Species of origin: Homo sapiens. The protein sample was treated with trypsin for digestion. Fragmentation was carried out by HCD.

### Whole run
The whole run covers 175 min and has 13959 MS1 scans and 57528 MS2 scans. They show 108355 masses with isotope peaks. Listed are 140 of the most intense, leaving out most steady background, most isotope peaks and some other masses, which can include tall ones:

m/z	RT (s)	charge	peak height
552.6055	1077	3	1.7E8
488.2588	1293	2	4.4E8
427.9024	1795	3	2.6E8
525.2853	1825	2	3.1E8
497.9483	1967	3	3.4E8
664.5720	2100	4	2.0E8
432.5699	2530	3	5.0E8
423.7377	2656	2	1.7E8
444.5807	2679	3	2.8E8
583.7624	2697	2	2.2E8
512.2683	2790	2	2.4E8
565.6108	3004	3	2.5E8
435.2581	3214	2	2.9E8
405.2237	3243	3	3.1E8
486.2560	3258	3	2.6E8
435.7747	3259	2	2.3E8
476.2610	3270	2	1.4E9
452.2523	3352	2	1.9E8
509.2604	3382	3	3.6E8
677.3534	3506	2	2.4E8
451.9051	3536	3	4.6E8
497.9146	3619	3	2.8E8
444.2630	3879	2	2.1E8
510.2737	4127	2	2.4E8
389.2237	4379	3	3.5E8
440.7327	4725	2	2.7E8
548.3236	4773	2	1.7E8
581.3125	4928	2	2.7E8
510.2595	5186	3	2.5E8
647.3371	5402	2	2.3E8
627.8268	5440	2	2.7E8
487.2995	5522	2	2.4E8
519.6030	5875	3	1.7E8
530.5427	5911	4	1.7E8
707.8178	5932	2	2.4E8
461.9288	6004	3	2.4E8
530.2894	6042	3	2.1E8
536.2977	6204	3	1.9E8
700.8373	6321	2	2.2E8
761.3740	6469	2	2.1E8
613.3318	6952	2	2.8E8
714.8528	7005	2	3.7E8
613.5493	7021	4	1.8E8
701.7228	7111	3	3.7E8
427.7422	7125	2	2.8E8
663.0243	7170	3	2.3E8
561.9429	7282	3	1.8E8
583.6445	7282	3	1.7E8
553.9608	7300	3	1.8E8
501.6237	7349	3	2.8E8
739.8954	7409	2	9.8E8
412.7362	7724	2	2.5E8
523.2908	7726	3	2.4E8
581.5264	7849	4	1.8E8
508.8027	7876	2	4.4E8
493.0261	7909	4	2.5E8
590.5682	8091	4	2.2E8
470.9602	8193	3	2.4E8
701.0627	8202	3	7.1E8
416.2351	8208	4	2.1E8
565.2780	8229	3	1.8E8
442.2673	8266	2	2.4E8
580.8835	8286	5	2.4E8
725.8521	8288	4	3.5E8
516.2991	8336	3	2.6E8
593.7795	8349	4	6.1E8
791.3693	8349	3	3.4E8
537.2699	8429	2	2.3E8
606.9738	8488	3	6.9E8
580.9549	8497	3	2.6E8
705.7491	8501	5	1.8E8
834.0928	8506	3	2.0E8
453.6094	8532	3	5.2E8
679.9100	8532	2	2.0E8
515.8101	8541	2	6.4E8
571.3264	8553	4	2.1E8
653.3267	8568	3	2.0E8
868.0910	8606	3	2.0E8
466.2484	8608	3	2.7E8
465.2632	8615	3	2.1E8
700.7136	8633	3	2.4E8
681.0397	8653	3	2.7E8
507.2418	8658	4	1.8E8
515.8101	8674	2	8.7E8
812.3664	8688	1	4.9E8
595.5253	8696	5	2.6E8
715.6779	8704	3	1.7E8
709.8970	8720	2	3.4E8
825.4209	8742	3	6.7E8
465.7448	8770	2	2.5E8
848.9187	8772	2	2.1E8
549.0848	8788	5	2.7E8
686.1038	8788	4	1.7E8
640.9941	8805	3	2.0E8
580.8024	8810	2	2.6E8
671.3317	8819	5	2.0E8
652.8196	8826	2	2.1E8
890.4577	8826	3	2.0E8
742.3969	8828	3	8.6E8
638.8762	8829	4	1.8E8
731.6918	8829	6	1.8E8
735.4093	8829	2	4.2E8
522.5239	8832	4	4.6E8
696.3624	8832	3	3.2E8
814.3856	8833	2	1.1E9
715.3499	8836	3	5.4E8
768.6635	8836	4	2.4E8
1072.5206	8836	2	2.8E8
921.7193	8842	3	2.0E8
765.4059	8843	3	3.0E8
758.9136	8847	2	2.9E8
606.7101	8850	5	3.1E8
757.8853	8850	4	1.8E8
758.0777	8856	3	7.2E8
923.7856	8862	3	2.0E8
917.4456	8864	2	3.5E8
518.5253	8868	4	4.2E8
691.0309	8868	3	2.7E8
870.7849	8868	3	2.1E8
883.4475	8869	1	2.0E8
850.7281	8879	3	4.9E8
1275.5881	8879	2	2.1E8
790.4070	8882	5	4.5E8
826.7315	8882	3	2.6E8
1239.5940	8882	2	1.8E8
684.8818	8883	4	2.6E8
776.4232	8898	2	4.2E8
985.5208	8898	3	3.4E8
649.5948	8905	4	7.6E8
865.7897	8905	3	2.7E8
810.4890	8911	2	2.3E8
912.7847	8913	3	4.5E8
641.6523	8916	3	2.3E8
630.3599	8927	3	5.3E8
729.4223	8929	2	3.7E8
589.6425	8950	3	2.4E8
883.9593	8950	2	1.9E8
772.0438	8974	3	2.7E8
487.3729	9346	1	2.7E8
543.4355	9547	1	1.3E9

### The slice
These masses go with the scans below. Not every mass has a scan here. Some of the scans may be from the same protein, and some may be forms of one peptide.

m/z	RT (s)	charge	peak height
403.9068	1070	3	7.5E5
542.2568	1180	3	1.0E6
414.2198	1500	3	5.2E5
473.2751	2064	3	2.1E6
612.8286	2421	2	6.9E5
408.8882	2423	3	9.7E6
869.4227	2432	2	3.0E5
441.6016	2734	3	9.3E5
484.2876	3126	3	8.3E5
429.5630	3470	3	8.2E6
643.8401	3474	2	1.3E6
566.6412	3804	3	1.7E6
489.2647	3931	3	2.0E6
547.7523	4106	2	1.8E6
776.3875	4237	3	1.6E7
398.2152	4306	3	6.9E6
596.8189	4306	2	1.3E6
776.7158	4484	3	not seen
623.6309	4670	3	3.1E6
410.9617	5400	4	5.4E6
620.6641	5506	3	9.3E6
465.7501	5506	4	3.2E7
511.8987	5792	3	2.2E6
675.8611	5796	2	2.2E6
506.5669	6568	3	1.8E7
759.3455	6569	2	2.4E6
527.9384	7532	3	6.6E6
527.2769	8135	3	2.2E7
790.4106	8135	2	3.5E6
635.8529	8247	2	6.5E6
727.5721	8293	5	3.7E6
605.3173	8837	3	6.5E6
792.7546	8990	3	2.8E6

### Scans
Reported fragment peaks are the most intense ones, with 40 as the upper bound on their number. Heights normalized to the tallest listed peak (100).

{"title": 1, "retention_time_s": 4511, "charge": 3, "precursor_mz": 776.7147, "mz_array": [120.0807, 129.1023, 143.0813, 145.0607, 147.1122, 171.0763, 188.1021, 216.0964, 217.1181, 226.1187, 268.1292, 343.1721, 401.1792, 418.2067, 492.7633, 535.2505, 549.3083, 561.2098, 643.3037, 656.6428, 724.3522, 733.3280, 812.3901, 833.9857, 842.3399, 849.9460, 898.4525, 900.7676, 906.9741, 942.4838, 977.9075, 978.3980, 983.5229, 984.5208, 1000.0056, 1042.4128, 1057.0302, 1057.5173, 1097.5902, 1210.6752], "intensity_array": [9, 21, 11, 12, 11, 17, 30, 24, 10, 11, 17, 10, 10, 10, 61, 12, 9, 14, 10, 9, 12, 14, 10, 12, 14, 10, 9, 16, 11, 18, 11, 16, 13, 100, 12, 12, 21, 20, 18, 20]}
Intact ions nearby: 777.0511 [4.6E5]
Interpretation: NTNDANSC(cam)QIIIPQN(deam)QVNRK (confidence 0.45) or NTNDANSC(cam)QIIIPQNQVN(deam)RK (confidence 0.30) or NTNDANSC(cam)QIIIPQNQ(deam)VNRK (confidence 0.05) or NTNDANSC(cam)QIIIPQ(deam)NQVNRK (confidence 0.05)
Too few site-determining ions to place the modification firmly.
Source protein: Rab GDP dissociation inhibitor alpha (GDI1, P31150) (or a close relative)
Annotated peaks for the first candidate: y1-H2O at 129.1023, y1 at 147.1122, a2 at 188.1021, b2 at 216.0964, internal PQ at 226.1187, y8^2+ at 492.7633, y9^2+ at 549.3083, y14^2+ at 849.9460, y15-NH3^2+ at 898.4525, y15^2+ at 906.9741, y16^2+ at 942.4838, y8 at 984.5208, y17^2+ at 1000.0056, y18^2+ at 1057.0302, y9 at 1097.5902, y10 at 1210.6752

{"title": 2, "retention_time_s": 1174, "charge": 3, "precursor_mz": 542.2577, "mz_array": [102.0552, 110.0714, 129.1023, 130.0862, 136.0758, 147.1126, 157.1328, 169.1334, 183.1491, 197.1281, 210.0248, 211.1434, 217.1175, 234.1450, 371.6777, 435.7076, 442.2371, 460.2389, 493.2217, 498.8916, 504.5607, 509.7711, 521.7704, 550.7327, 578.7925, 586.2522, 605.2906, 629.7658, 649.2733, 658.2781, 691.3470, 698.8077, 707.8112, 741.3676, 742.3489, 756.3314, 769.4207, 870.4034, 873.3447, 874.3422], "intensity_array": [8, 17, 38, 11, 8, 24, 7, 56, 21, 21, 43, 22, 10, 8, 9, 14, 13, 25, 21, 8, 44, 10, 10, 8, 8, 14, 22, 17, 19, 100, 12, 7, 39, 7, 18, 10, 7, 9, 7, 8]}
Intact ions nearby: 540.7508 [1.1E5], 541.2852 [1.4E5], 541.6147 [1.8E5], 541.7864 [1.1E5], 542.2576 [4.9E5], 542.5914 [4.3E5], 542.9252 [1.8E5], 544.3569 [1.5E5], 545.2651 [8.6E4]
Interpretation: LPVGSADDGAHSQNEK (confidence 0.99)
Source protein: Cytosolic non-specific dipeptidase (CNDP2, Q96KP4)
Annotated peaks: immonium E at 102.0552, immonium H at 110.0714, y1-H2O at 129.1023, y1-NH3 at 130.0862, y1 at 147.1126, internal PV-CO at 169.1334, a2 at 183.1491, internal PV at 197.1281, b2 at 211.1434, y6^2+ at 371.6777, y8^2+ at 435.7076, y9^2+ at 493.2217, y15^3+ at 504.5607, y10^2+ at 550.7327, y11^2+ at 586.2522, y5 at 605.2906, y12^2+ at 629.7658, y13-H2O^2+ at 649.2733, y13^2+ at 658.2781, y14-H2O^2+ at 698.8077, y14^2+ at 707.8112, y6 at 742.3489, y15^2+ at 756.3314, y8 at 870.4034

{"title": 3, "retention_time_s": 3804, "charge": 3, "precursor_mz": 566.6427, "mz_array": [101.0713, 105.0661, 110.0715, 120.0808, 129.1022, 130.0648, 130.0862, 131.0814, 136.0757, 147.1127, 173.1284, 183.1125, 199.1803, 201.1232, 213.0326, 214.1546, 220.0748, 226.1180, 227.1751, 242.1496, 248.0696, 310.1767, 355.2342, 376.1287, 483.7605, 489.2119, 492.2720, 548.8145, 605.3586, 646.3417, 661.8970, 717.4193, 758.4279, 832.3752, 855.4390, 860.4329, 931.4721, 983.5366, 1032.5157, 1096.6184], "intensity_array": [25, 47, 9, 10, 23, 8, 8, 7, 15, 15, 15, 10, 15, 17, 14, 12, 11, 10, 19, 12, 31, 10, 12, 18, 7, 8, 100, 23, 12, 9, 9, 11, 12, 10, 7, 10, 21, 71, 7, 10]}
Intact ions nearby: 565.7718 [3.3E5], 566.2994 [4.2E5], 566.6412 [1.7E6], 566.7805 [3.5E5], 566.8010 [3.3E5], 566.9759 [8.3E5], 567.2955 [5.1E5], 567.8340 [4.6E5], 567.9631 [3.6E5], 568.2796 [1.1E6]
Interpretation: SC(cam)QIIIPQNQVNRK (confidence 0.99)
Source protein: Rab GDP dissociation inhibitor alpha (GDI1, P31150) (or a close relative)
Annotated peaks: immonium Q at 101.0713, y1-H2O at 129.1022, y1-NH3 at 130.0862, y1 at 147.1127, internal II-CO at 199.1803, internal QI-CO at 214.1546, a2 at 220.0748, internal PQ at 226.1180, internal II at 227.1751, internal QI at 242.1496, b2 at 248.0696, internal QII at 355.2342, b3 at 376.1287, y8-NH3^2+ at 483.7605, b4 at 489.2119, y8^2+ at 492.2720, y9^2+ at 548.8145, y10^2+ at 605.3586, y11^2+ at 661.8970, y12-NH3^2+ at 717.4193, y6 at 758.4279, y8 at 983.5366, y9 at 1096.6184

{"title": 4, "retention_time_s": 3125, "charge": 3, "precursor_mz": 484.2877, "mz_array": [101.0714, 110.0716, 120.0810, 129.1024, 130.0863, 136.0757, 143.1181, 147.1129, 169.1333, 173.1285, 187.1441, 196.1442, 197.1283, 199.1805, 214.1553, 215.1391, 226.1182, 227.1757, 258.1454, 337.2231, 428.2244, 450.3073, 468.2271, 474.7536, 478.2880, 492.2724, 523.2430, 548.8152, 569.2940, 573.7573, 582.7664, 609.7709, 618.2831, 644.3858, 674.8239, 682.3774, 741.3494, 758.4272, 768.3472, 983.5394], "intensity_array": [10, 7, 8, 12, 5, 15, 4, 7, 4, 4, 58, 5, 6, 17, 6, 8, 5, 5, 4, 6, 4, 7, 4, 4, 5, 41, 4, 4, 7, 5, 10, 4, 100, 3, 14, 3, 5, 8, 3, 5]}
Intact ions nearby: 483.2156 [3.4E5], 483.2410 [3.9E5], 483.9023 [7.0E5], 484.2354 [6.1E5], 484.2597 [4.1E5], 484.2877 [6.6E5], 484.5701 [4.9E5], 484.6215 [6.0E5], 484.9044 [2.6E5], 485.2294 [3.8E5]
Against scan 3, this peptide measures about 247.07 Da lighter. The peaks in common include that scan's y1, y6, y8, y8^2+ and y9^2+.
Interpretation: QIIIPQNQVNRK (confidence 0.90)
Source protein: Rab GDP dissociation inhibitor alpha (GDI1, P31150) (or a close relative)
Annotated peaks: a1 at 101.0714, y1-H2O at 129.1024, y1-NH3 at 130.0863, y1 at 147.1129, a2 at 214.1553, b3-H2O at 337.2231, b4-H2O at 450.3073, precursor-H2O^3+ at 478.2880, y8^2+ at 492.2724, y9^2+ at 548.8152, y5 at 644.3858, y6 at 758.4272, y8 at 983.5394

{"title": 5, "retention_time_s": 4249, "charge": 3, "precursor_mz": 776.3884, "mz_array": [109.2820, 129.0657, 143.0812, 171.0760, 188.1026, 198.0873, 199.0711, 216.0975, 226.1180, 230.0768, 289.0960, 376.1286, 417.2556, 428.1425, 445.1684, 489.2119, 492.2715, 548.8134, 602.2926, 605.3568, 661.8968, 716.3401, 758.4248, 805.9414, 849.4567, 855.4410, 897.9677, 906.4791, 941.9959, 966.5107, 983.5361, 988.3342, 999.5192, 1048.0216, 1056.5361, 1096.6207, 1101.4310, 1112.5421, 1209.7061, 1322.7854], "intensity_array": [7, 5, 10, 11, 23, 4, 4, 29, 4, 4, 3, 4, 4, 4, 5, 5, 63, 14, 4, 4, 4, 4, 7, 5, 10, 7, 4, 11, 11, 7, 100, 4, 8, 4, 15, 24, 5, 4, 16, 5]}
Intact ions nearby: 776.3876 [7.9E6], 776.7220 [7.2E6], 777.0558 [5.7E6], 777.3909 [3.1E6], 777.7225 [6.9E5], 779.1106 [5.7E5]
Relative to scan 3, the neutral mass is about 629.24 Da heavier. Recurring here: that scan's y6, y8, y8^2+, y9, y9^2+, y10^2+ and y11^2+.
Interpretation: NTNDANSC(cam)QIIIPQNQVNRK (confidence 0.99)
Source protein: Rab GDP dissociation inhibitor alpha (GDI1, P31150) (or a close relative)
Annotated peaks: a2 at 188.1026, b2-H2O at 198.0873, b2-NH3 at 199.0711, b2 at 216.0975, internal PQ at 226.1180, internal ND at 230.0768, internal C(cam)Q at 289.0960, internal SC(cam)Q at 376.1286, y3 at 417.2556, b4-NH3 at 428.1425, b4 at 445.1684, internal SC(cam)QI at 489.2119, y8^2+ at 492.2715, y9^2+ at 548.8134, y10^2+ at 605.3568, y11^2+ at 661.8968, y6 at 758.4248, y13^2+ at 805.9414, y14^2+ at 849.4567, y15-NH3^2+ at 897.9677, y15^2+ at 906.4791, y16^2+ at 941.9959, y8-NH3 at 966.5107, y8 at 983.5361, b9-NH3 at 988.3342, y17^2+ at 999.5192, y18-NH3^2+ at 1048.0216, y18^2+ at 1056.5361, y9 at 1096.6207, b10-NH3 at 1101.4310, y10 at 1209.7061, y11 at 1322.7854

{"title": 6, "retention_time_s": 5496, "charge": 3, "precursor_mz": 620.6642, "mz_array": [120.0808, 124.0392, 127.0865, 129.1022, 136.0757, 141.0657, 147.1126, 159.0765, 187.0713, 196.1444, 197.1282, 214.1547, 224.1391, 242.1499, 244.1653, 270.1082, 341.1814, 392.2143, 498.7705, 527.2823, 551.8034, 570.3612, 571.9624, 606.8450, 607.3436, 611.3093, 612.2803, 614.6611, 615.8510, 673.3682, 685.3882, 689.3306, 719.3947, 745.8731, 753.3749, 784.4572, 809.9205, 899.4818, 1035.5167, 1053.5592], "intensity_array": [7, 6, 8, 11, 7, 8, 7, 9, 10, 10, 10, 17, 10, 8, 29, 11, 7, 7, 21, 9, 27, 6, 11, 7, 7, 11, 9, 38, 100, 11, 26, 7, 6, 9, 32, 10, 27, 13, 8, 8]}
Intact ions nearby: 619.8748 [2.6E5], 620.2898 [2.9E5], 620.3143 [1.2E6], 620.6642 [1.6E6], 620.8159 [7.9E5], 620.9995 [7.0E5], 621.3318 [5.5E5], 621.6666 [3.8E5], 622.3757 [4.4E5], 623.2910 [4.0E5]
Interpretation: QLIC(cam)DPSYIPDRVRK (confidence 0.90)
Source protein: Rab GDP dissociation inhibitor alpha (GDI1, P31150)
Annotated peaks: y1-H2O at 129.1022, immonium Y at 136.0757, y1 at 147.1126, a2 at 214.1547, b2-H2O at 224.1391, b2 at 242.1499, y10-H2O^2+ at 606.8450, y10-NH3^2+ at 607.3436, b5-H2O at 612.2803, precursor-H2O^3+ at 614.6611, y10^2+ at 615.8510, y11^2+ at 673.3682, y12^2+ at 753.3749, y13^2+ at 809.9205
Probable second peptide in the scan: GEGPDVDVNLPK, 2+, precursor 620.31. Ions: b2 at 187.0713, y2 at 244.1653, y5 at 570.3612, y6 at 685.3882, y7 at 784.4572, y8 at 899.4818, y10 at 1053.5592

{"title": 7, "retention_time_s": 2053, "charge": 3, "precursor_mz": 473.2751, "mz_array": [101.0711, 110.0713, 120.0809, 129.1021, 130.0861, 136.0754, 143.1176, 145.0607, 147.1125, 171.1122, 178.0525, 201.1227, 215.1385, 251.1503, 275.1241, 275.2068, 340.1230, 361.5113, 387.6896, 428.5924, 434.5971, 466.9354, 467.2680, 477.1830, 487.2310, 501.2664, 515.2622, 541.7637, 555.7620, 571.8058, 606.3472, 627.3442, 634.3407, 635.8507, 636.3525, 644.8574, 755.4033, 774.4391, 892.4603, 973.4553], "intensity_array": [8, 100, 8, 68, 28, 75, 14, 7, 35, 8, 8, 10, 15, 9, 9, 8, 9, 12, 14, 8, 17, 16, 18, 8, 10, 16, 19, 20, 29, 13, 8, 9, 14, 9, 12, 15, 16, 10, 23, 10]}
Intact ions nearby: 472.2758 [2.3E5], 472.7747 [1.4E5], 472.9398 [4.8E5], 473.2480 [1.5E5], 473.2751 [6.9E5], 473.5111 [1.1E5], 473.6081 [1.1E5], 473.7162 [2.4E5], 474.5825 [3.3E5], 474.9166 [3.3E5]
Interpretation: DLREIQHHLKK via the M+1 peak (confidence 0.99)
Source protein: Endophilin-A1 (SH3GL2, Q99962)
Annotated peaks: immonium Q at 101.0711, immonium H at 110.0713, y1-H2O at 129.1021, y1-NH3 at 130.0861, y1 at 147.1125, a2 at 201.1227, internal HL at 251.1503, internal HH at 275.1241, y2 at 275.2068, y10^3+ at 434.5971, precursor-H2O^3+ at 466.9354, precursor-NH3^3+ at 467.2680, b8^2+ at 515.2622, b9^2+ at 571.8058, b5 at 627.3442, b10^2+ at 635.8507, b10^2+ isotope at 636.3525, b6 at 755.4033, b7 at 892.4603

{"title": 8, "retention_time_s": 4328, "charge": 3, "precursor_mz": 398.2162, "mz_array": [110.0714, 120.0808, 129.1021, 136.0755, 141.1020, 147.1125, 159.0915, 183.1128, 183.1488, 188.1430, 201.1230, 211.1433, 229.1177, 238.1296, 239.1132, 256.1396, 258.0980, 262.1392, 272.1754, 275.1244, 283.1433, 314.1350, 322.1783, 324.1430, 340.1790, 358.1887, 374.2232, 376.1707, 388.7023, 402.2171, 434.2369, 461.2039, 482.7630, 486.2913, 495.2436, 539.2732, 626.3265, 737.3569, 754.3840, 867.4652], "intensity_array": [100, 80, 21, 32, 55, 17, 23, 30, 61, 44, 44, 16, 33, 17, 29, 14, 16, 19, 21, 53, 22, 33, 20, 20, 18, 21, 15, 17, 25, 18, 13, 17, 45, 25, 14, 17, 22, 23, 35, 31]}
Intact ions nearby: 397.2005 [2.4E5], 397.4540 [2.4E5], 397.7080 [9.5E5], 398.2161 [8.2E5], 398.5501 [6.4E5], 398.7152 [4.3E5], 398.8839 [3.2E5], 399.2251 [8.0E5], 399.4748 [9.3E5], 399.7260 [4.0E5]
Interpretation: IDPLQNLHDK (confidence 0.99)
Source protein: Endophilin-A1 (SH3GL2, Q99962)
Annotated peaks: immonium H at 110.0714, y1-H2O at 129.1021, y1 at 147.1125, a2 at 201.1230, b2 at 229.1177, y2 at 262.1392, y8^3+ at 322.1783, y7^2+ at 434.2369, y8^2+ at 482.7630, y5 at 626.3265, y6-NH3 at 737.3569, y6 at 754.3840, y7 at 867.4652

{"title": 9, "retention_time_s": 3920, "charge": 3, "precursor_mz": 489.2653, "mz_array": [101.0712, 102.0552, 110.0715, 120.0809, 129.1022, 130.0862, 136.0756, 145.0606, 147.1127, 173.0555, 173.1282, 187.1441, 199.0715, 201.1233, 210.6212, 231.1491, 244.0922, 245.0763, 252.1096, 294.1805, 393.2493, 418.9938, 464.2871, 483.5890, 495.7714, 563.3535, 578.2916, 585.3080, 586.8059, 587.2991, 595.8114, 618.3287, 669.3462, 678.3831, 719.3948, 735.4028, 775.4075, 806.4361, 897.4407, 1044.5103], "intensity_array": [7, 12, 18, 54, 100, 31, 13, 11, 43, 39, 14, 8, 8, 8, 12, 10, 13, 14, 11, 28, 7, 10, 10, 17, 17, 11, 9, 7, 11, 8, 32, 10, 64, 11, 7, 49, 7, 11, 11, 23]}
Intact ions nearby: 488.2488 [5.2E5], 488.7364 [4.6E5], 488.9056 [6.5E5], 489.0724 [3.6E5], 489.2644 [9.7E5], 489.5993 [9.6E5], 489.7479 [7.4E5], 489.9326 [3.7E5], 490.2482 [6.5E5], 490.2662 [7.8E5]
Interpretation: KFAELRSPNEFK (confidence 0.90)
Source protein: Cytosolic non-specific dipeptidase (CNDP2, Q96KP4)
Annotated peaks: immonium E at 102.0552, immonium F at 120.0809, y1-H2O at 129.1022, y1-NH3 at 130.0862, y1 at 147.1127, y2 at 294.1805, precursor-NH3^3+ at 483.5890, y8^2+ at 495.7714, b10-NH3^2+ at 578.2916, b10^2+ at 586.8059, y10-NH3^2+ at 587.2991, y10^2+ at 595.8114, y11^2+ at 669.3462
Probable second peptide in the scan: DGAGDVAFVK, 2+, precursor 489.75. Ions: b2 at 173.0555, b3 at 244.0922, y3 at 393.2493, y4 at 464.2871, y5 at 563.3535, y6 at 678.3831, y7 at 735.4028, y8 at 806.4361

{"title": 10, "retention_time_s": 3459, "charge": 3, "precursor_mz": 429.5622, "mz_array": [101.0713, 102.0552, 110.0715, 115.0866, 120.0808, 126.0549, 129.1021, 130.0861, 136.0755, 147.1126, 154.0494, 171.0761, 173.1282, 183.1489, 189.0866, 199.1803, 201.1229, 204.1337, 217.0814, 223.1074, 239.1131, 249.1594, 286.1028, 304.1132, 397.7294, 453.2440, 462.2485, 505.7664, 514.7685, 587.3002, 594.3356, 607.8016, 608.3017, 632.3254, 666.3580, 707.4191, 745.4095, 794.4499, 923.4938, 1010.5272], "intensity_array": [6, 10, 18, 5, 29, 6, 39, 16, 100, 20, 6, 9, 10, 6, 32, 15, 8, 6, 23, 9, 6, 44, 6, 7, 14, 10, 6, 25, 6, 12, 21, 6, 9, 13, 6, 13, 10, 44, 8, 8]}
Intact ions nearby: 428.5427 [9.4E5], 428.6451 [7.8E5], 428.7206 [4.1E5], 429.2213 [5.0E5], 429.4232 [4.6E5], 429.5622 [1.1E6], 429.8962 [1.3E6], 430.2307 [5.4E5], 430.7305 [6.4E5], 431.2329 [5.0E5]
Interpretation: LYSESLARYGK (confidence 0.99)
Source protein: Rab GDP dissociation inhibitor alpha (GDI1, P31150) (or a close relative)
Annotated peaks: immonium E at 102.0552, y1-H2O at 129.1021, y1-NH3 at 130.0861, immonium Y at 136.0755, y1 at 147.1126, internal SL-CO at 173.1282, internal SE-CO at 189.0866, internal SL at 201.1229, y2 at 204.1337, internal SE at 217.0814, a2 at 249.1594, internal SES-H2O at 286.1028, internal SES at 304.1132, y7^2+ at 397.7294, y8-H2O^2+ at 453.2440, y8^2+ at 462.2485, y9^2+ at 505.7664, y10^2+ at 587.3002, y5 at 594.3356, y6 at 707.4191, y7 at 794.4499, y8 at 923.4938, y9 at 1010.5272

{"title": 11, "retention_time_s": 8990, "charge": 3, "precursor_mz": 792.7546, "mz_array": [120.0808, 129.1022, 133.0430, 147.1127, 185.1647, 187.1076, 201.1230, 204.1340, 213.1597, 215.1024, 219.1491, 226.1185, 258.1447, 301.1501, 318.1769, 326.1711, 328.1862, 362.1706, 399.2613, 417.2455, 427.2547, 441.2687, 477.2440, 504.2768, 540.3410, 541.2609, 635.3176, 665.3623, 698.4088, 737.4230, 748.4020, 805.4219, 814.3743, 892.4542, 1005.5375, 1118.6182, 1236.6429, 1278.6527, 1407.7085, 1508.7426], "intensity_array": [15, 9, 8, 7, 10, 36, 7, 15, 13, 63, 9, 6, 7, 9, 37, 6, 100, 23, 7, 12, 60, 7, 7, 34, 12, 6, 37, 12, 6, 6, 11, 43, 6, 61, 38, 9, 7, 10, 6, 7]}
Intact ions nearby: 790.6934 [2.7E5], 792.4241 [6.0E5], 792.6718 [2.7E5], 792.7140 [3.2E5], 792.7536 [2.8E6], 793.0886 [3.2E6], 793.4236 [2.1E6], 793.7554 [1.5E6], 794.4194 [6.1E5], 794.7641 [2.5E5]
Interpretation: DVIVLGTGLTEC(cam)ILSGIMSVNGK (confidence 0.99)
Source protein: Rab GDP dissociation inhibitor alpha (GDI1, P31150) (or a close relative)
Annotated peaks: y1-H2O at 129.1022, immonium C(cam) at 133.0430, y1 at 147.1127, internal VI-CO at 185.1647, a2 at 187.1076, internal LS at 201.1230, y2 at 204.1340, internal VI at 213.1597, b2 at 215.1024, internal LSG at 258.1447, y3-NH3 at 301.1501, y3 at 318.1769, b3 at 328.1862, a4 at 399.2613, y4 at 417.2455, b4 at 427.2547, y5 at 504.2768, b5 at 540.3410, y6 at 635.3176, b7 at 698.4088, b8-H2O at 737.4230, y7 at 748.4020, y8 at 805.4219, y9 at 892.4542, y10 at 1005.5375, y11 at 1118.6182, y12 at 1278.6527, y14 at 1508.7426

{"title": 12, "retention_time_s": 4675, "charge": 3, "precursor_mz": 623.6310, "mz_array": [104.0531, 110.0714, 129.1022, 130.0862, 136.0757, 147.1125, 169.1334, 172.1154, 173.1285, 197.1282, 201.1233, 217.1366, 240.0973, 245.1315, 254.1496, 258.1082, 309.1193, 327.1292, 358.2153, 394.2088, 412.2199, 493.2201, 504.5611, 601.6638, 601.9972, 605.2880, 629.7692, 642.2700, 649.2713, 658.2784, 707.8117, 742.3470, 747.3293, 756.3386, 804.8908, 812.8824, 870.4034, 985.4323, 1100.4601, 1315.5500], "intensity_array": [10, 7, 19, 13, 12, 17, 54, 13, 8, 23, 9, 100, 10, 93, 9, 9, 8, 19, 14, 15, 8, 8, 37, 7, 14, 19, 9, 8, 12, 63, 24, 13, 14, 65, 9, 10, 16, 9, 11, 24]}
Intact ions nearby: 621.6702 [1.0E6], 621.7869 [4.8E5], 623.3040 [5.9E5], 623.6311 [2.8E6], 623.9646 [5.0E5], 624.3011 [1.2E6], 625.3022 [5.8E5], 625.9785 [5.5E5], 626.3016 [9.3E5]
Relative to scan 2, this peptide measures about 244.12 Da heavier. Shared peaks include scan 2's y6, y8, y9^2+, y12^2+, y13^2+, y14^2+, y15^2+ and y15^3+.
Interpretation: MLLPVGSADDGAHSQNEK (confidence 0.99)
Source protein: Cytosolic non-specific dipeptidase (CNDP2, Q96KP4)
Annotated peaks: immonium M at 104.0531, immonium H at 110.0714, y1-H2O at 129.1022, y1-NH3 at 130.0862, y1 at 147.1125, internal PV-CO at 169.1334, internal PV at 197.1282, a2 at 217.1366, b2 at 245.1315, internal PVG at 254.1496, b3 at 358.2153, internal PVGSA at 412.2199, y9^2+ at 493.2201, y15^3+ at 504.5611, y5 at 605.2880, y12^2+ at 629.7692, y13-H2O^2+ at 649.2713, y13^2+ at 658.2784, y14^2+ at 707.8117, y6 at 742.3470, y15-H2O^2+ at 747.3293, y15^2+ at 756.3386, y16^2+ at 812.8824, y8 at 870.4034, y9 at 985.4323, y10 at 1100.4601, y13 at 1315.5500

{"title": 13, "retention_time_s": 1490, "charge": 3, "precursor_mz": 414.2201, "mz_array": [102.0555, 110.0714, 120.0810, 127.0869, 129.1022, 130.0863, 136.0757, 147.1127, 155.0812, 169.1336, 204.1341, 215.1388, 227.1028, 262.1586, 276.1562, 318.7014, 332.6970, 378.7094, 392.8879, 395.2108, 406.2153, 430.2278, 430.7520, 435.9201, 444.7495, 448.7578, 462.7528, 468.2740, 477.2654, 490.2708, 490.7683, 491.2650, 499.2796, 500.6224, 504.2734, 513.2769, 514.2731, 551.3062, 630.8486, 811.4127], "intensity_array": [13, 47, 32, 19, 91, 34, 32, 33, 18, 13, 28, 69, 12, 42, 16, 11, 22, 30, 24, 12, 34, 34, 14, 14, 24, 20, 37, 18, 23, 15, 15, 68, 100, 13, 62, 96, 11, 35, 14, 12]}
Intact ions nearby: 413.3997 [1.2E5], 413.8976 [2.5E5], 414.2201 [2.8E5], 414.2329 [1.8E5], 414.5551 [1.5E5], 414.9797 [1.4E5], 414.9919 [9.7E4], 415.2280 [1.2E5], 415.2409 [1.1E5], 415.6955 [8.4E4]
Interpretation: GSRLHLM(ox)PEGK (confidence 0.99)
Source protein: Serine hydrolase BPHL (BPHL, Q86WA6)
Annotated peaks: immonium E at 102.0555, immonium H at 110.0714, y1-H2O at 129.1022, y1-NH3 at 130.0863, y1 at 147.1127, y2 at 204.1341, b5^2+ at 276.1562, b6^2+ at 332.6970, precursor-CH4SO^3+ at 392.8879, y10^3+ at 395.2108, b7^2+ at 406.2153, y4 at 430.2278, b5 at 551.3062, b7 at 811.4127

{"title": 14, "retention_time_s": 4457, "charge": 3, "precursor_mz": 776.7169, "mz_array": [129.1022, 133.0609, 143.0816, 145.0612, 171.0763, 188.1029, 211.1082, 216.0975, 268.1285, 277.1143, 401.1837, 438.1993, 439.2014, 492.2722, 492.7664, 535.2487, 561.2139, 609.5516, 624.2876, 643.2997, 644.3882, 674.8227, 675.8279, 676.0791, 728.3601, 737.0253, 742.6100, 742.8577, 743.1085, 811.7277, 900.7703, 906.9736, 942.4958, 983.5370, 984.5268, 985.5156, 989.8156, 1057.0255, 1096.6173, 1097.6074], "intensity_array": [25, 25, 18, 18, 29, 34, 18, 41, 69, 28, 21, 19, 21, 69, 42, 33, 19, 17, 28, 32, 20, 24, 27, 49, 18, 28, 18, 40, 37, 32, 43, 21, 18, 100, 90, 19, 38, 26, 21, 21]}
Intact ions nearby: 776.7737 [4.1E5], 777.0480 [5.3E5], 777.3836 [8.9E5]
Interpretation: NTNDAN(deam)SC(cam)QIIIPQNQVNRK (confidence 0.40) or NTNDANSC(cam)QIIIPQN(deam)QVNRK (confidence 0.35) or NTNDANSC(cam)Q(deam)IIIPQNQVNRK (confidence 0.10)
Too few site-determining ions to place the modification firmly.
Source protein: Rab GDP dissociation inhibitor alpha (GDI1, P31150) (or a close relative)
Annotated peaks for the first candidate: y1-H2O at 129.1022, a2 at 188.1029, b2 at 216.0975, y8^2+ at 492.2722, y5 at 644.3882, y15^2+ at 906.9736, y16^2+ at 942.4958, y8 at 983.5370, y18^2+ at 1057.0255, y9 at 1096.6173

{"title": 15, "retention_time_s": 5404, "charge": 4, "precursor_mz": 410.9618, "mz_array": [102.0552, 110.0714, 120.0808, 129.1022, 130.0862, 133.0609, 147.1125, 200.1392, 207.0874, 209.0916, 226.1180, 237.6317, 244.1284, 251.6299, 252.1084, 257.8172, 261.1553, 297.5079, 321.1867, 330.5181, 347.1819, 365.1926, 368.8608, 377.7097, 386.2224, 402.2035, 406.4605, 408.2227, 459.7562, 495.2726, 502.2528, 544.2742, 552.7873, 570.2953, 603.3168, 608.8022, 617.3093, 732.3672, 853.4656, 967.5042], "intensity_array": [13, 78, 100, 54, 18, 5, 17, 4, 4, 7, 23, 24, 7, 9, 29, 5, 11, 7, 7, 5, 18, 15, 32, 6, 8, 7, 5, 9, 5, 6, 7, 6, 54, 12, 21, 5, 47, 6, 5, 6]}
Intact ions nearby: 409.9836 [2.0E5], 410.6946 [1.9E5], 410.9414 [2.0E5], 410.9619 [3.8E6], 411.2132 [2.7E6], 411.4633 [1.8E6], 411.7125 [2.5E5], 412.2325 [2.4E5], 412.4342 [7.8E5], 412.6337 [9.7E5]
Interpretation: HNLHLRFADEFNK (confidence 0.99)
Source protein: Serine hydrolase BPHL (BPHL, Q86WA6)
Annotated peaks: immonium E at 102.0552, immonium H at 110.0714, immonium F at 120.0808, y1-H2O at 129.1022, y1-NH3 at 130.0862, y1 at 147.1125, y2-NH3 at 244.1284, b4^2+ at 251.6299, b2 at 252.1084, b6^3+ at 257.8172, y2 at 261.1553, b8^3+ at 330.5181, b3-H2O at 347.1819, b3 at 365.1926, b9^3+ at 368.8608, b6-NH3^2+ at 377.7097, b6^2+ at 386.2224, precursor-H2O^4+ at 406.4605, y3 at 408.2227, b7^2+ at 459.7562, b8^2+ at 495.2726, b4 at 502.2528, b9-NH3^2+ at 544.2742, b9^2+ at 552.7873, y9^2+ at 570.2953, b10^2+ at 617.3093

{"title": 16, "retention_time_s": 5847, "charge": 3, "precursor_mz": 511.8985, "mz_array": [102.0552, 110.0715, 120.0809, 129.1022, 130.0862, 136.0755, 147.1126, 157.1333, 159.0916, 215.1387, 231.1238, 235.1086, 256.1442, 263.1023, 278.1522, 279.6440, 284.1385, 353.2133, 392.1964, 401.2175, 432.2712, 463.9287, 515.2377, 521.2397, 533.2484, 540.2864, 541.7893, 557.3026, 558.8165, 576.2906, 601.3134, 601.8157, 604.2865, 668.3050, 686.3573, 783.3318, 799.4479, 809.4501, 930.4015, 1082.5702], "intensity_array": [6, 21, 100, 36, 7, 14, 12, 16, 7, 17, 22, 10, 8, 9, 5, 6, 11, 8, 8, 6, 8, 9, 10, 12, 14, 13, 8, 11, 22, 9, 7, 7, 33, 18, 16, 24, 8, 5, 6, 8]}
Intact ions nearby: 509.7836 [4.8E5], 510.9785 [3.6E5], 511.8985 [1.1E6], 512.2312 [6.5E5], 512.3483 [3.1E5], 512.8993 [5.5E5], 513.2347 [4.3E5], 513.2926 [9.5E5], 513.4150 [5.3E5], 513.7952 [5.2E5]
Interpretation: RM(ox)AGTAFDFENMK (confidence 0.99)
Source protein: Rab GDP dissociation inhibitor alpha (GDI1, P31150)
Annotated peaks: immonium E at 102.0552, immonium F at 120.0809, y1-H2O at 129.1022, y1-NH3 at 130.0862, y1 at 147.1126, internal FD-CO at 235.1086, internal FD at 263.1023, y2 at 278.1522, y3 at 392.1964, b5-H2O at 515.2377, y4 at 521.2397, b5 at 533.2484, b6-CH4SO at 540.2864, a6 at 576.2906, b6 at 604.2865, y5 at 668.3050, y6 at 783.3318, y7 at 930.4015

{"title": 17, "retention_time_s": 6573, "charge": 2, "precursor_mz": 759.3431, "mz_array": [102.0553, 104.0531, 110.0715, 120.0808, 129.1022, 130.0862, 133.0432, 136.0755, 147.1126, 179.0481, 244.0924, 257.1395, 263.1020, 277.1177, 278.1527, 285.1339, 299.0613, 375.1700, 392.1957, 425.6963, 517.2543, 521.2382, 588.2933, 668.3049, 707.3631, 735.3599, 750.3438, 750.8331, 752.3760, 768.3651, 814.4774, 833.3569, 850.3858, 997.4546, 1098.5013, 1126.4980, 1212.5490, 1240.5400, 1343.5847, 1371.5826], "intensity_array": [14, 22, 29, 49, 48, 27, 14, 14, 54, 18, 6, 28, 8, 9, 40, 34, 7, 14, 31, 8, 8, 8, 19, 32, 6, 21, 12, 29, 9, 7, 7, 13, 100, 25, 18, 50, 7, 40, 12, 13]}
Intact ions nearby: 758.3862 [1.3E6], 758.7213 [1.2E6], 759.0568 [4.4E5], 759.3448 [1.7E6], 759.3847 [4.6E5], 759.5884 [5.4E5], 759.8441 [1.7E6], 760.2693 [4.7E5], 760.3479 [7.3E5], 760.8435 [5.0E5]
Relative to scan 16, the neutral mass is about 16.00 Da lighter. Shared peaks include scan 16's y1, y2, y3, y4 and y5. Shifted by that mass: scan 16's b5 to 517.2543, b6 to 588.2933.
Interpretation: RMAGTAFDFENMK (confidence 0.99)
Source protein: Rab GDP dissociation inhibitor alpha (GDI1, P31150)
Annotated peaks: immonium E at 102.0553, immonium M at 104.0531, immonium F at 120.0808, y1-H2O at 129.1022, y1-NH3 at 130.0862, y1 at 147.1126, internal EN at 244.0924, internal FD at 263.1020, internal FE at 277.1177, y2 at 278.1527, y3-NH3 at 375.1700, y3 at 392.1957, b8^2+ at 425.6963, b5 at 517.2543, y4 at 521.2382, b6 at 588.2933, y5 at 668.3049, a7 at 707.3631, b7 at 735.3599, precursor-H2O^2+ at 750.3438, precursor-NH3^2+ at 750.8331, b8-NH3 at 833.3569, b8 at 850.3858, b9 at 997.4546, a10 at 1098.5013, b10 at 1126.4980, a11 at 1212.5490, b11 at 1240.5400, y12-H2O at 1343.5847, b12 at 1371.5826

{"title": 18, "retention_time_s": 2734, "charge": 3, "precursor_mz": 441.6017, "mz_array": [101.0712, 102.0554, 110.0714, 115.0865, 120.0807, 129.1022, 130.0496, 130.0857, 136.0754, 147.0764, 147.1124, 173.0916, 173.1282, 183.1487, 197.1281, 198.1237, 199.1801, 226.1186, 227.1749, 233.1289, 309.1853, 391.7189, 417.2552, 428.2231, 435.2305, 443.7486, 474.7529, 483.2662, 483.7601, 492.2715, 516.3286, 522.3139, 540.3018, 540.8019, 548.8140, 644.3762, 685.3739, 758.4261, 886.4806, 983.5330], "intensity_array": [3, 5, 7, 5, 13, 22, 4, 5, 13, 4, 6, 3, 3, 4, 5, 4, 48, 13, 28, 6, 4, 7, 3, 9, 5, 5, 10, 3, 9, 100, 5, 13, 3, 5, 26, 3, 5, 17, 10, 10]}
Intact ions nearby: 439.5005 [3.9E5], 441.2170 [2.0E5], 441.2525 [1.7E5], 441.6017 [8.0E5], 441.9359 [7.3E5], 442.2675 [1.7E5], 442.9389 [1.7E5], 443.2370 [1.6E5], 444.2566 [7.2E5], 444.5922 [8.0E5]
Relative to scan 4, the neutral mass is about 128.06 Da lighter. Shared peaks include that scan's y1, y5, y6, y8, y8^2+ and y9^2+.
Interpretation: IIIPQNQVNRK (confidence 0.99)
Source protein: Rab GDP dissociation inhibitor alpha (GDI1, P31150) (or a close relative)
Annotated peaks: immonium Q at 101.0712, y1-H2O at 129.1022, y1-NH3 at 130.0857, y1 at 147.1124, internal PQ-CO at 198.1237, a2 at 199.1801, internal PQ at 226.1186, b2 at 227.1749, y3 at 417.2552, y7-NH3^2+ at 435.2305, y7^2+ at 443.7486, y8-NH3^2+ at 483.7601, y8^2+ at 492.2715, y4 at 516.3286, y9-NH3^2+ at 540.3018, y9^2+ at 548.8140, y5 at 644.3762, y6 at 758.4261, y7 at 886.4806, y8 at 983.5330

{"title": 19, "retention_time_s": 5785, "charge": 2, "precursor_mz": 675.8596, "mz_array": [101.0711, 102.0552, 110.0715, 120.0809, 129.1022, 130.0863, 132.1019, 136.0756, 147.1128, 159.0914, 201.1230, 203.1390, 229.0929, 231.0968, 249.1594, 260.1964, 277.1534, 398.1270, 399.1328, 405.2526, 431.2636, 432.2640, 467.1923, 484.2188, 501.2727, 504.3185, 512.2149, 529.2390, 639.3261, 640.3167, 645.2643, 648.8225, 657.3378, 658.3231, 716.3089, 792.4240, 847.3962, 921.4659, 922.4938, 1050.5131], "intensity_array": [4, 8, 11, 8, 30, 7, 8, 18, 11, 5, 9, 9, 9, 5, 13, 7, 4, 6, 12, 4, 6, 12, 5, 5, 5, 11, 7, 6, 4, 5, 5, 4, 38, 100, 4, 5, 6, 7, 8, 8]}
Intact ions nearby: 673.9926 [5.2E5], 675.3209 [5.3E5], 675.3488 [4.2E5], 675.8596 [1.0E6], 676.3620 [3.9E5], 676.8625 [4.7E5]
Interpretation: IYKVPSTETEAL (confidence 0.60)
Source protein: Rab GDP dissociation inhibitor alpha (GDI1, P31150), if the peptide is right
Annotated peaks: immonium E at 102.0552, y1 at 132.1019, immonium Y at 136.0756, y2 at 203.1390, a2 at 249.1594, b2 at 277.1534, b3 at 405.2526, b9-H2O^2+ at 501.2727, b4 at 504.3185, y8 at 847.3962

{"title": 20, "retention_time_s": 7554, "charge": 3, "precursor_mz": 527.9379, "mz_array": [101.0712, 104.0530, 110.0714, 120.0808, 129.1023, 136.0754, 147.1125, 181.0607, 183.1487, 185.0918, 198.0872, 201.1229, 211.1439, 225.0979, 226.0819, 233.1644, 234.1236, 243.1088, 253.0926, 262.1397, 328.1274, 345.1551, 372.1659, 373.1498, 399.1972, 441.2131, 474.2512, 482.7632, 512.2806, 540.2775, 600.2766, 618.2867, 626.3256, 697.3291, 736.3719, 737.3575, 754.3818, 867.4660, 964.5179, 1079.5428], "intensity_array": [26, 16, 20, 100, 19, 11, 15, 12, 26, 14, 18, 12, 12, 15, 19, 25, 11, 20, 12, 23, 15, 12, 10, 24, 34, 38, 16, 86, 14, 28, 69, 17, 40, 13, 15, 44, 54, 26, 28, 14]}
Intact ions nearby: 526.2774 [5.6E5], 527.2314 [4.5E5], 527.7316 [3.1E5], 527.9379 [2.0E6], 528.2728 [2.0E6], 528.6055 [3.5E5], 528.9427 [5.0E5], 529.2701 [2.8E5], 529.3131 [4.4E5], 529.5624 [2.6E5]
Compared with scan 8, the neutral mass is about 389.17 Da heavier. The peaks in common include that scan's y1, y2, y5, y6, y7 and y8^2+. Moved by the same mass: scan 8's b2 to 618.2867 (b5 here).
Interpretation: QNFIDPLQNLHDK (confidence 0.99)
Source protein: Endophilin-A1 (SH3GL2, Q99962)
Annotated peaks: a1 at 101.0712, immonium H at 110.0714, immonium F at 120.0808, y1-H2O at 129.1023, y1 at 147.1125, internal PL-CO at 183.1487, internal PL at 211.1439, b2-H2O at 225.0979, b2-NH3 at 226.0819, b2 at 243.1088, internal HD at 253.0926, y2 at 262.1397, b3-H2O at 372.1659, b3-NH3 at 373.1498, y3 at 399.1972, y8-NH3^2+ at 474.2512, y8^2+ at 482.7632, y4 at 512.2806, y9^2+ at 540.2775, b5-H2O at 600.2766, b5 at 618.2867, y5 at 626.3256, b6-H2O at 697.3291, y6-H2O at 736.3719, y6-NH3 at 737.3575, y6 at 754.3818, y7 at 867.4660, y8 at 964.5179, y9 at 1079.5428

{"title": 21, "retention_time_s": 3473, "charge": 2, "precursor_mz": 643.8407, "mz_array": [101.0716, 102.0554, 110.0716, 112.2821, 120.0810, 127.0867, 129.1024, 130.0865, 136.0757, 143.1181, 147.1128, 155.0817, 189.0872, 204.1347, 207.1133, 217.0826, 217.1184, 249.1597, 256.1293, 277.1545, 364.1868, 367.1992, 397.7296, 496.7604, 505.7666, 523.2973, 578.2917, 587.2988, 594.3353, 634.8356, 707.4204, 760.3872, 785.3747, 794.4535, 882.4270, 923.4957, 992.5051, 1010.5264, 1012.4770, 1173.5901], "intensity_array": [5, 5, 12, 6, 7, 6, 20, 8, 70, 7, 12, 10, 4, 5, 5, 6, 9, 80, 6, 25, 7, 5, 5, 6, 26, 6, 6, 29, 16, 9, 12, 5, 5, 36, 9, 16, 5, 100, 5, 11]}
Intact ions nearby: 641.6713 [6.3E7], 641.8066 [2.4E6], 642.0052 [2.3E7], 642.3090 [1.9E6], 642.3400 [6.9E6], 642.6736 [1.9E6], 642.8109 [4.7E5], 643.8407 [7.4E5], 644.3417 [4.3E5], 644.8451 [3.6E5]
The same neutral mass as scan 10, in a different charge state and at about the same time. Recurring here: scan 10's y5, y6, y7, y7^2+, y8, y9, y9^2+ and y10^2+.
Interpretation: LYSESLARYGK (confidence 0.99)
Source protein: Rab GDP dissociation inhibitor alpha (GDI1, P31150) (or a close relative)
Annotated peaks: immonium E at 102.0554, y1-H2O at 129.1024, y1-NH3 at 130.0865, immonium Y at 136.0757, y1 at 147.1128, internal SE-CO at 189.0872, y2 at 204.1347, internal SE at 217.0826, a2 at 249.1597, b2 at 277.1545, b3 at 364.1868, y3 at 367.1992, y7^2+ at 397.7296, y9-H2O^2+ at 496.7604, y9^2+ at 505.7666, y4 at 523.2973, y10-H2O^2+ at 578.2917, y10^2+ at 587.2988, y5 at 594.3353, precursor-H2O^2+ at 634.8356, y6 at 707.4204, y7 at 794.4535, y8 at 923.4957, y9 at 1010.5264, y10 at 1173.5901

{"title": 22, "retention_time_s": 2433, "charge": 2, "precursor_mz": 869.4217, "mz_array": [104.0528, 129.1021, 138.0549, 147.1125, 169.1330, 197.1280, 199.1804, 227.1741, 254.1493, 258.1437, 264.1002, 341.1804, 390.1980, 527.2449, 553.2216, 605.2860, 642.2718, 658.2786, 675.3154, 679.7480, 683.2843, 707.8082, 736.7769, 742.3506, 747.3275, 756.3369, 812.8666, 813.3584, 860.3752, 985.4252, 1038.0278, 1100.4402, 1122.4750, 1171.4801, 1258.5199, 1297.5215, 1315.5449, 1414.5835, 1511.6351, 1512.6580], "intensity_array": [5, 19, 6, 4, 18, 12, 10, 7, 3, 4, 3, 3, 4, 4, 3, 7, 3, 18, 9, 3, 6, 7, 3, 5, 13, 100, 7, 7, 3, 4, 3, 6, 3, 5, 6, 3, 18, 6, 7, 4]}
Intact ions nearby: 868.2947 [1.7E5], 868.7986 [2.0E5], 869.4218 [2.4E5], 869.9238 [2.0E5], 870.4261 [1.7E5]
Against scan 2, the neutral mass is about 113.08 Da heavier. The peaks in common include scan 2's y1, y5, y6, y13^2+, y14^2+ and y15^2+.
Interpretation: LLPVGSADDGAHSQNEK (confidence 0.99)
Source protein: Cytosolic non-specific dipeptidase (CNDP2, Q96KP4)
Annotated peaks: y1-H2O at 129.1021, y1 at 147.1125, internal PV-CO at 169.1330, internal PV at 197.1280, a2 at 199.1804, b2 at 227.1741, internal PVG at 254.1493, y2-H2O at 258.1437, internal PVGS at 341.1804, y3 at 390.1980, internal PVGSAD at 527.2449, y5 at 605.2860, y13^2+ at 658.2786, y14^2+ at 707.8082, y6 at 742.3506, y15-H2O^2+ at 747.3275, y15^2+ at 756.3369, y16^2+ at 812.8666, y9 at 985.4252, y10 at 1100.4402, y11 at 1171.4801, y12 at 1258.5199, y13-H2O at 1297.5215, y13 at 1315.5449

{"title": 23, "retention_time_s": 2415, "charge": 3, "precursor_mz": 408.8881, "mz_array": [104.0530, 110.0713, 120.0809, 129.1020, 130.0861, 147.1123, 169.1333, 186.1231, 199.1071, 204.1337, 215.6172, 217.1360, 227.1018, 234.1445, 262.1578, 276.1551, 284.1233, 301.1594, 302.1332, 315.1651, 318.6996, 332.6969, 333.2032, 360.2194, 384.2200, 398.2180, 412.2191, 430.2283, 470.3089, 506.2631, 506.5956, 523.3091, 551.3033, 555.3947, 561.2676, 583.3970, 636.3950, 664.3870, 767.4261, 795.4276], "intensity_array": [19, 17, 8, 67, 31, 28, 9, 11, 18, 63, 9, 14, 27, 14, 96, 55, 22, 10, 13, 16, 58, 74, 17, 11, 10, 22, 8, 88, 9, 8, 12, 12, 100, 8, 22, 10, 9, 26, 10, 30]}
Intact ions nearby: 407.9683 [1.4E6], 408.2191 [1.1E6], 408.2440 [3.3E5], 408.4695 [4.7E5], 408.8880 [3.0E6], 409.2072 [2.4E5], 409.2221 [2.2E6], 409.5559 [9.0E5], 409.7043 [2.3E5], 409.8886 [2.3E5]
Compared with scan 13, this peptide measures about 16.00 Da lighter. Recurring here: scan 13's b5, b5^2+, b6^2+, y1, y2 and y4. Moved by the same mass, divided by the ion's charge: scan 13's b7 to 795.4276, b7^2+ to 398.2180.
Interpretation: GSRLHLMPEGK (confidence 0.99)
Source protein: Serine hydrolase BPHL (BPHL, Q86WA6)
Annotated peaks: immonium M at 104.0530, immonium H at 110.0713, y1-H2O at 129.1020, y1-NH3 at 130.0861, y1 at 147.1123, y2-H2O at 186.1231, internal PE-CO at 199.1071, y2 at 204.1337, y4^2+ at 215.6172, internal PE at 227.1018, b5^2+ at 276.1551, internal PEG at 284.1233, b3 at 301.1594, y3-H2O at 315.1651, b6^2+ at 332.6969, b7^2+ at 398.2180, y4-H2O at 412.2191, y4 at 430.2283, a5 at 523.3091, b5 at 551.3033, y5 at 561.2676, a6 at 636.3950, b6 at 664.3870, b7 at 795.4276

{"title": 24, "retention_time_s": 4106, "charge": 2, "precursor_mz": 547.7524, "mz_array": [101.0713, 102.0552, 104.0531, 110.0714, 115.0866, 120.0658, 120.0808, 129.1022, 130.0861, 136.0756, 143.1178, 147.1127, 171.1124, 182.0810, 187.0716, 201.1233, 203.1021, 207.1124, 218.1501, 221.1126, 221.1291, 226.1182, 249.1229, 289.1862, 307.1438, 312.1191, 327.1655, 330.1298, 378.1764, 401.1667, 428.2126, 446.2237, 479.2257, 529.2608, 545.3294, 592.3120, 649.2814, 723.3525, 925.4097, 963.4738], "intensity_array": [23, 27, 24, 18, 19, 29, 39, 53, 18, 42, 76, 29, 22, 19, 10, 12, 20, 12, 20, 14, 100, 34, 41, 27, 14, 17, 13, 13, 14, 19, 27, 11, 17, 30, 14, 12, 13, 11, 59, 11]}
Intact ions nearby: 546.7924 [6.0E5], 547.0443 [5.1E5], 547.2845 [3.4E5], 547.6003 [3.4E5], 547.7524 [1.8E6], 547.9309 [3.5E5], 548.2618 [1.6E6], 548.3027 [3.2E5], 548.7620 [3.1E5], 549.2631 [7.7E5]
Interpretation: TFEGVDPQTT (confidence 0.80)
Source protein: Rab GDP dissociation inhibitor alpha (GDI1, P31150), if the peptide is right
Annotated peaks: immonium Q at 101.0713, y1-H2O at 102.0552, y1 at 120.0658, immonium F at 120.0808, y2-H2O at 203.1021, y2 at 221.1126, a2 at 221.1291, b2 at 249.1229, internal PQT at 327.1655, internal EGVD at 401.1667, y4-H2O at 428.2126, y4 at 446.2237, b6 at 649.2814

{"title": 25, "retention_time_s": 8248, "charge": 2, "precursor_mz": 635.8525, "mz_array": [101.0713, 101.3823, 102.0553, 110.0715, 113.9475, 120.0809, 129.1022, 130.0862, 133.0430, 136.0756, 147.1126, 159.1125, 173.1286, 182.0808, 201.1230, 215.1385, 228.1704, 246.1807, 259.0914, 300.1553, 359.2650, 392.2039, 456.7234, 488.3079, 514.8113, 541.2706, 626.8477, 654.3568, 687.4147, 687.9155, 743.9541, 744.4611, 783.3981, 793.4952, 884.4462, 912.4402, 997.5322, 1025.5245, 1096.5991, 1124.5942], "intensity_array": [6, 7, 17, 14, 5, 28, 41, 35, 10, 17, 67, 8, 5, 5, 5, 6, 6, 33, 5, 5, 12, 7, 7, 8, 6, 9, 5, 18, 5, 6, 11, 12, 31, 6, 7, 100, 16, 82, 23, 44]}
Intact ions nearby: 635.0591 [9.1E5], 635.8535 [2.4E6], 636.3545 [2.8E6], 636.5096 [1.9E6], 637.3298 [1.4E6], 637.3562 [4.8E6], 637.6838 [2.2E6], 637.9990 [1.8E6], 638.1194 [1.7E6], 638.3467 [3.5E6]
Interpretation: (ac)-AERAALEELVK (confidence 0.99)
Source protein: Histidine--tRNA ligase, cytoplasmic (HARS1, P12081)
Annotated peaks: immonium E at 102.0553, y1-H2O at 129.1022, y1-NH3 at 130.0862, y1 at 147.1126, y2-H2O at 228.1704, y2 at 246.1807, internal EE at 259.0914, y3 at 359.2650, b7^2+ at 392.2039, b8^2+ at 456.7234, y4 at 488.3079, y9^2+ at 514.8113, b5 at 541.2706, precursor-H2O^2+ at 626.8477, b6 at 654.3568, b7 at 783.3981, a8 at 884.4462, b8 at 912.4402, a9 at 997.5322, b9 at 1025.5245, a10 at 1096.5991, b10 at 1124.5942

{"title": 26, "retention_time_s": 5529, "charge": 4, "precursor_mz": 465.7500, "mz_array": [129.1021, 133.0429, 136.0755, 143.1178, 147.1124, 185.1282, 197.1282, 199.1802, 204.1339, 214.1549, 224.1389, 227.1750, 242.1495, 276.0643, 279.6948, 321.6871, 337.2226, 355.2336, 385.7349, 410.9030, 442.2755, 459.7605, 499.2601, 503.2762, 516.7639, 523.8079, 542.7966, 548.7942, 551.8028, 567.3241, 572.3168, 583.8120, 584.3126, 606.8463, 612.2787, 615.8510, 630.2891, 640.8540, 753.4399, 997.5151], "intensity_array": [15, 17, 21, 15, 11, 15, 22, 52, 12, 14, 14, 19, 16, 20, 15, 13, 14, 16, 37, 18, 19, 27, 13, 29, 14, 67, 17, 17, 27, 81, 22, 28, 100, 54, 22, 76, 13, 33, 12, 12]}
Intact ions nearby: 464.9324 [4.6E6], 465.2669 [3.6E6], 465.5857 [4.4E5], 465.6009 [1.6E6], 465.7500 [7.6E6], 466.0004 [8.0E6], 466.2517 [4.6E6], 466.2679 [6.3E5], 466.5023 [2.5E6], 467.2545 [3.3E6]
Same neutral mass as scan 6, at another charge. Recurring here: that scan's b2, y1 and y10^2+.
Interpretation: QLIC(cam)DPSYIPDRVRK (confidence 0.99)
Source protein: Rab GDP dissociation inhibitor alpha (GDI1, P31150)
Annotated peaks: y1-H2O at 129.1021, immonium C(cam) at 133.0429, immonium Y at 136.0755, y1 at 147.1124, internal LI-CO at 199.1802, a2 at 214.1549, b2-H2O at 224.1389, internal LI at 227.1750, b2 at 242.1495, internal C(cam)D at 276.0643, y4^2+ at 279.6948, b3-H2O at 337.2226, b3 at 355.2336, y6^2+ at 385.7349, y10^3+ at 410.9030, y7^2+ at 442.2755, y8^2+ at 523.8079, y9^2+ at 567.3241, y10-H2O^2+ at 606.8463, b5-H2O at 612.2787, y10^2+ at 615.8510, b5 at 630.2891, y6-NH3 at 753.4399

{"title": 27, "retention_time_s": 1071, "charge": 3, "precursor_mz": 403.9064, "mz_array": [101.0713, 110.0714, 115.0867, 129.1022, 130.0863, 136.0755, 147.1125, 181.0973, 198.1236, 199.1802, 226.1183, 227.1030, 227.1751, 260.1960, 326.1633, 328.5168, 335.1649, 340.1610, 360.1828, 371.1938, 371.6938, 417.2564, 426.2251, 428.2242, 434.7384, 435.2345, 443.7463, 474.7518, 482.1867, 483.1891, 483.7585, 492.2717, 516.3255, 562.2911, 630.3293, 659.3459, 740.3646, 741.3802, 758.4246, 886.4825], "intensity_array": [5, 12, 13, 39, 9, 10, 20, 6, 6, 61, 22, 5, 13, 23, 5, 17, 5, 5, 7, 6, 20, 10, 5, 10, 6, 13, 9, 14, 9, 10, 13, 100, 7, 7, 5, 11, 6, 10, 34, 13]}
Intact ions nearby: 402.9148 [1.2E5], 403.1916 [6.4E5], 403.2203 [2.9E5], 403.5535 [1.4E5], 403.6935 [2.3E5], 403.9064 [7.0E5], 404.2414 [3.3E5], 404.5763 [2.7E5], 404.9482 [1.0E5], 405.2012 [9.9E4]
Against scan 18, the neutral mass is about 113.09 Da lighter. The peaks in common include scan 18's b2, y1, y3, y4, y6, y7, y7^2+ and y8^2+.
Interpretation: IIPQNQVNRK (confidence 0.99)
Source protein: Rab GDP dissociation inhibitor alpha (GDI1, P31150) (or a close relative)
Annotated peaks: immonium Q at 101.0713, y1-H2O at 129.1022, y1-NH3 at 130.0863, y1 at 147.1125, internal PQ-CO at 198.1236, a2 at 199.1802, internal PQ at 226.1183, b2 at 227.1751, y8^3+ at 328.5168, internal PQN at 340.1610, y3 at 417.2564, y7-NH3^2+ at 435.2345, y7^2+ at 443.7463, y8-NH3^2+ at 483.7585, y8^2+ at 492.2717, y4 at 516.3255, y6 at 758.4246, y7 at 886.4825

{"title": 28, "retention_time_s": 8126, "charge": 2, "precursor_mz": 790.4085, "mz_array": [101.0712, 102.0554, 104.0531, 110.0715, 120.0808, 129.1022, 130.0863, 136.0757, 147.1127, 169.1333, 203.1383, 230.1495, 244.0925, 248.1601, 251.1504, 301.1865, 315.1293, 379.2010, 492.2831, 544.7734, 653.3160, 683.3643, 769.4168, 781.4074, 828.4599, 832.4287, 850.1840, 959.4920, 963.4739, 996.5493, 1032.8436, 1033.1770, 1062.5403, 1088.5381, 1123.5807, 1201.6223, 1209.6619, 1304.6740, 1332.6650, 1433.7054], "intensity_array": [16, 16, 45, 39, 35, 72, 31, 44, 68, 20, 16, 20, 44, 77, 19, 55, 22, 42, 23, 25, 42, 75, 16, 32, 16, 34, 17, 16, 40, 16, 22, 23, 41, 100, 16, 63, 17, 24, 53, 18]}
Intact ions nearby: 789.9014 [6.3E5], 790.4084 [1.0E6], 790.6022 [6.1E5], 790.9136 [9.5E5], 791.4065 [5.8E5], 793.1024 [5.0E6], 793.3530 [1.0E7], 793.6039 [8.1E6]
Interpretation: VDVTSRAVMEIMTK (confidence 0.99)
Source protein: Endophilin-A1 (SH3GL2, Q99962)
Annotated peaks: immonium E at 102.0554, immonium M at 104.0531, y1-H2O at 129.1022, y1-NH3 at 130.0863, y1 at 147.1127, y2-H2O at 230.1495, y2 at 248.1601, y3 at 379.2010, y4 at 492.2831, b10^2+ at 544.7734, y12^2+ at 683.3643, precursor-H2O^2+ at 781.4074, b8 at 828.4599, b9 at 959.4920, b10 at 1088.5381, b11 at 1201.6223, a12 at 1304.6740, b12 at 1332.6650, b13 at 1433.7054

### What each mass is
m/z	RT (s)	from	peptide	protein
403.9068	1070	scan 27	IIPQNQVNRK	GDI1 (or a close relative)
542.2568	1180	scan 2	LPVGSADDGAHSQNEK	CNDP2
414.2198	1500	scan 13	GSRLHLM(ox)PEGK	BPHL
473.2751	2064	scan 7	DLREIQHHLKK via the M+1 peak	SH3GL2
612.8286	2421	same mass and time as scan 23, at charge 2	GSRLHLMPEGK	BPHL
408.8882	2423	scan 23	GSRLHLMPEGK	BPHL
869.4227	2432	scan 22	LLPVGSADDGAHSQNEK	CNDP2
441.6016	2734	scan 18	IIIPQNQVNRK	GDI1 (or a close relative)
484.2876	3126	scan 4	QIIIPQNQVNRK	GDI1 (or a close relative)
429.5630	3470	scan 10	LYSESLARYGK	GDI1 (or a close relative)
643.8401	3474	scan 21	LYSESLARYGK	GDI1 (or a close relative)
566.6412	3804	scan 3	SC(cam)QIIIPQNQVNRK	GDI1 (or a close relative)
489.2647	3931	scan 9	KFAELRSPNEFK	CNDP2
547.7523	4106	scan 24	TFEGVDPQTT (uncertain)	GDI1, if the peptide is right
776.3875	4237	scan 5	NTNDANSC(cam)QIIIPQNQVNRK	GDI1 (or a close relative)
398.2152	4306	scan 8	IDPLQNLHDK	SH3GL2
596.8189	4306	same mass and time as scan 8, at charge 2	IDPLQNLHDK	SH3GL2
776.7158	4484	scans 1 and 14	NTNDANSC(cam)QIIIPQN(deam)QVNRK (site uncertain)	GDI1 (or a close relative)
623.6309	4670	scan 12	MLLPVGSADDGAHSQNEK	CNDP2
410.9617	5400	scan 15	HNLHLRFADEFNK	BPHL
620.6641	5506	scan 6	QLIC(cam)DPSYIPDRVRK	GDI1
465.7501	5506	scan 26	QLIC(cam)DPSYIPDRVRK	GDI1
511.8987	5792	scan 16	RM(ox)AGTAFDFENMK	GDI1
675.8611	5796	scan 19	IYKVPSTETEAL (uncertain)	GDI1, if the peptide is right
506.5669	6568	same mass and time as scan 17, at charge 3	RMAGTAFDFENMK	GDI1
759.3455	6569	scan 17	RMAGTAFDFENMK	GDI1
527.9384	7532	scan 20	QNFIDPLQNLHDK	SH3GL2
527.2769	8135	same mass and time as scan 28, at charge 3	VDVTSRAVMEIMTK	SH3GL2
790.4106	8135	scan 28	VDVTSRAVMEIMTK	SH3GL2
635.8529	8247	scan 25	(ac)-AERAALEELVK	HARS1
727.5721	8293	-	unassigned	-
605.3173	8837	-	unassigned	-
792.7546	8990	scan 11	DVIVLGTGLTEC(cam)ILSGIMSVNGK	GDI1 (or a close relative)

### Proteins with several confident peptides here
- Scans 1, 3, 4, 5, 6, 10, 11, 14, 16, 17, 18, 21, 26 and 27: 9 peptides of Rab GDP dissociation inhibitor alpha (GDI1, P31150). These scans cover residues 6-28, 211-221, 279-293, 310-329 and 423-435 of its 447 residues. 7 of the peptides could also come from a close relative. Scans 19 and 24 may belong here too.
- Scans 2, 9, 12 and 22: 4 peptides of Cytosolic non-specific dipeptidase (CNDP2, Q96KP4). These scans cover residues 364-375 and 433-450 of its 475 residues.
- Scans 7, 8, 20 and 28: 4 peptides of Endophilin-A1 (SH3GL2, Q99962). These scans cover residues 40-53 and 137-160 of its 352 residues.
- Scans 13, 15 and 23: 2 peptides of Serine hydrolase BPHL (BPHL, Q86WA6). These scans cover residues 261-284 of its 291 residues.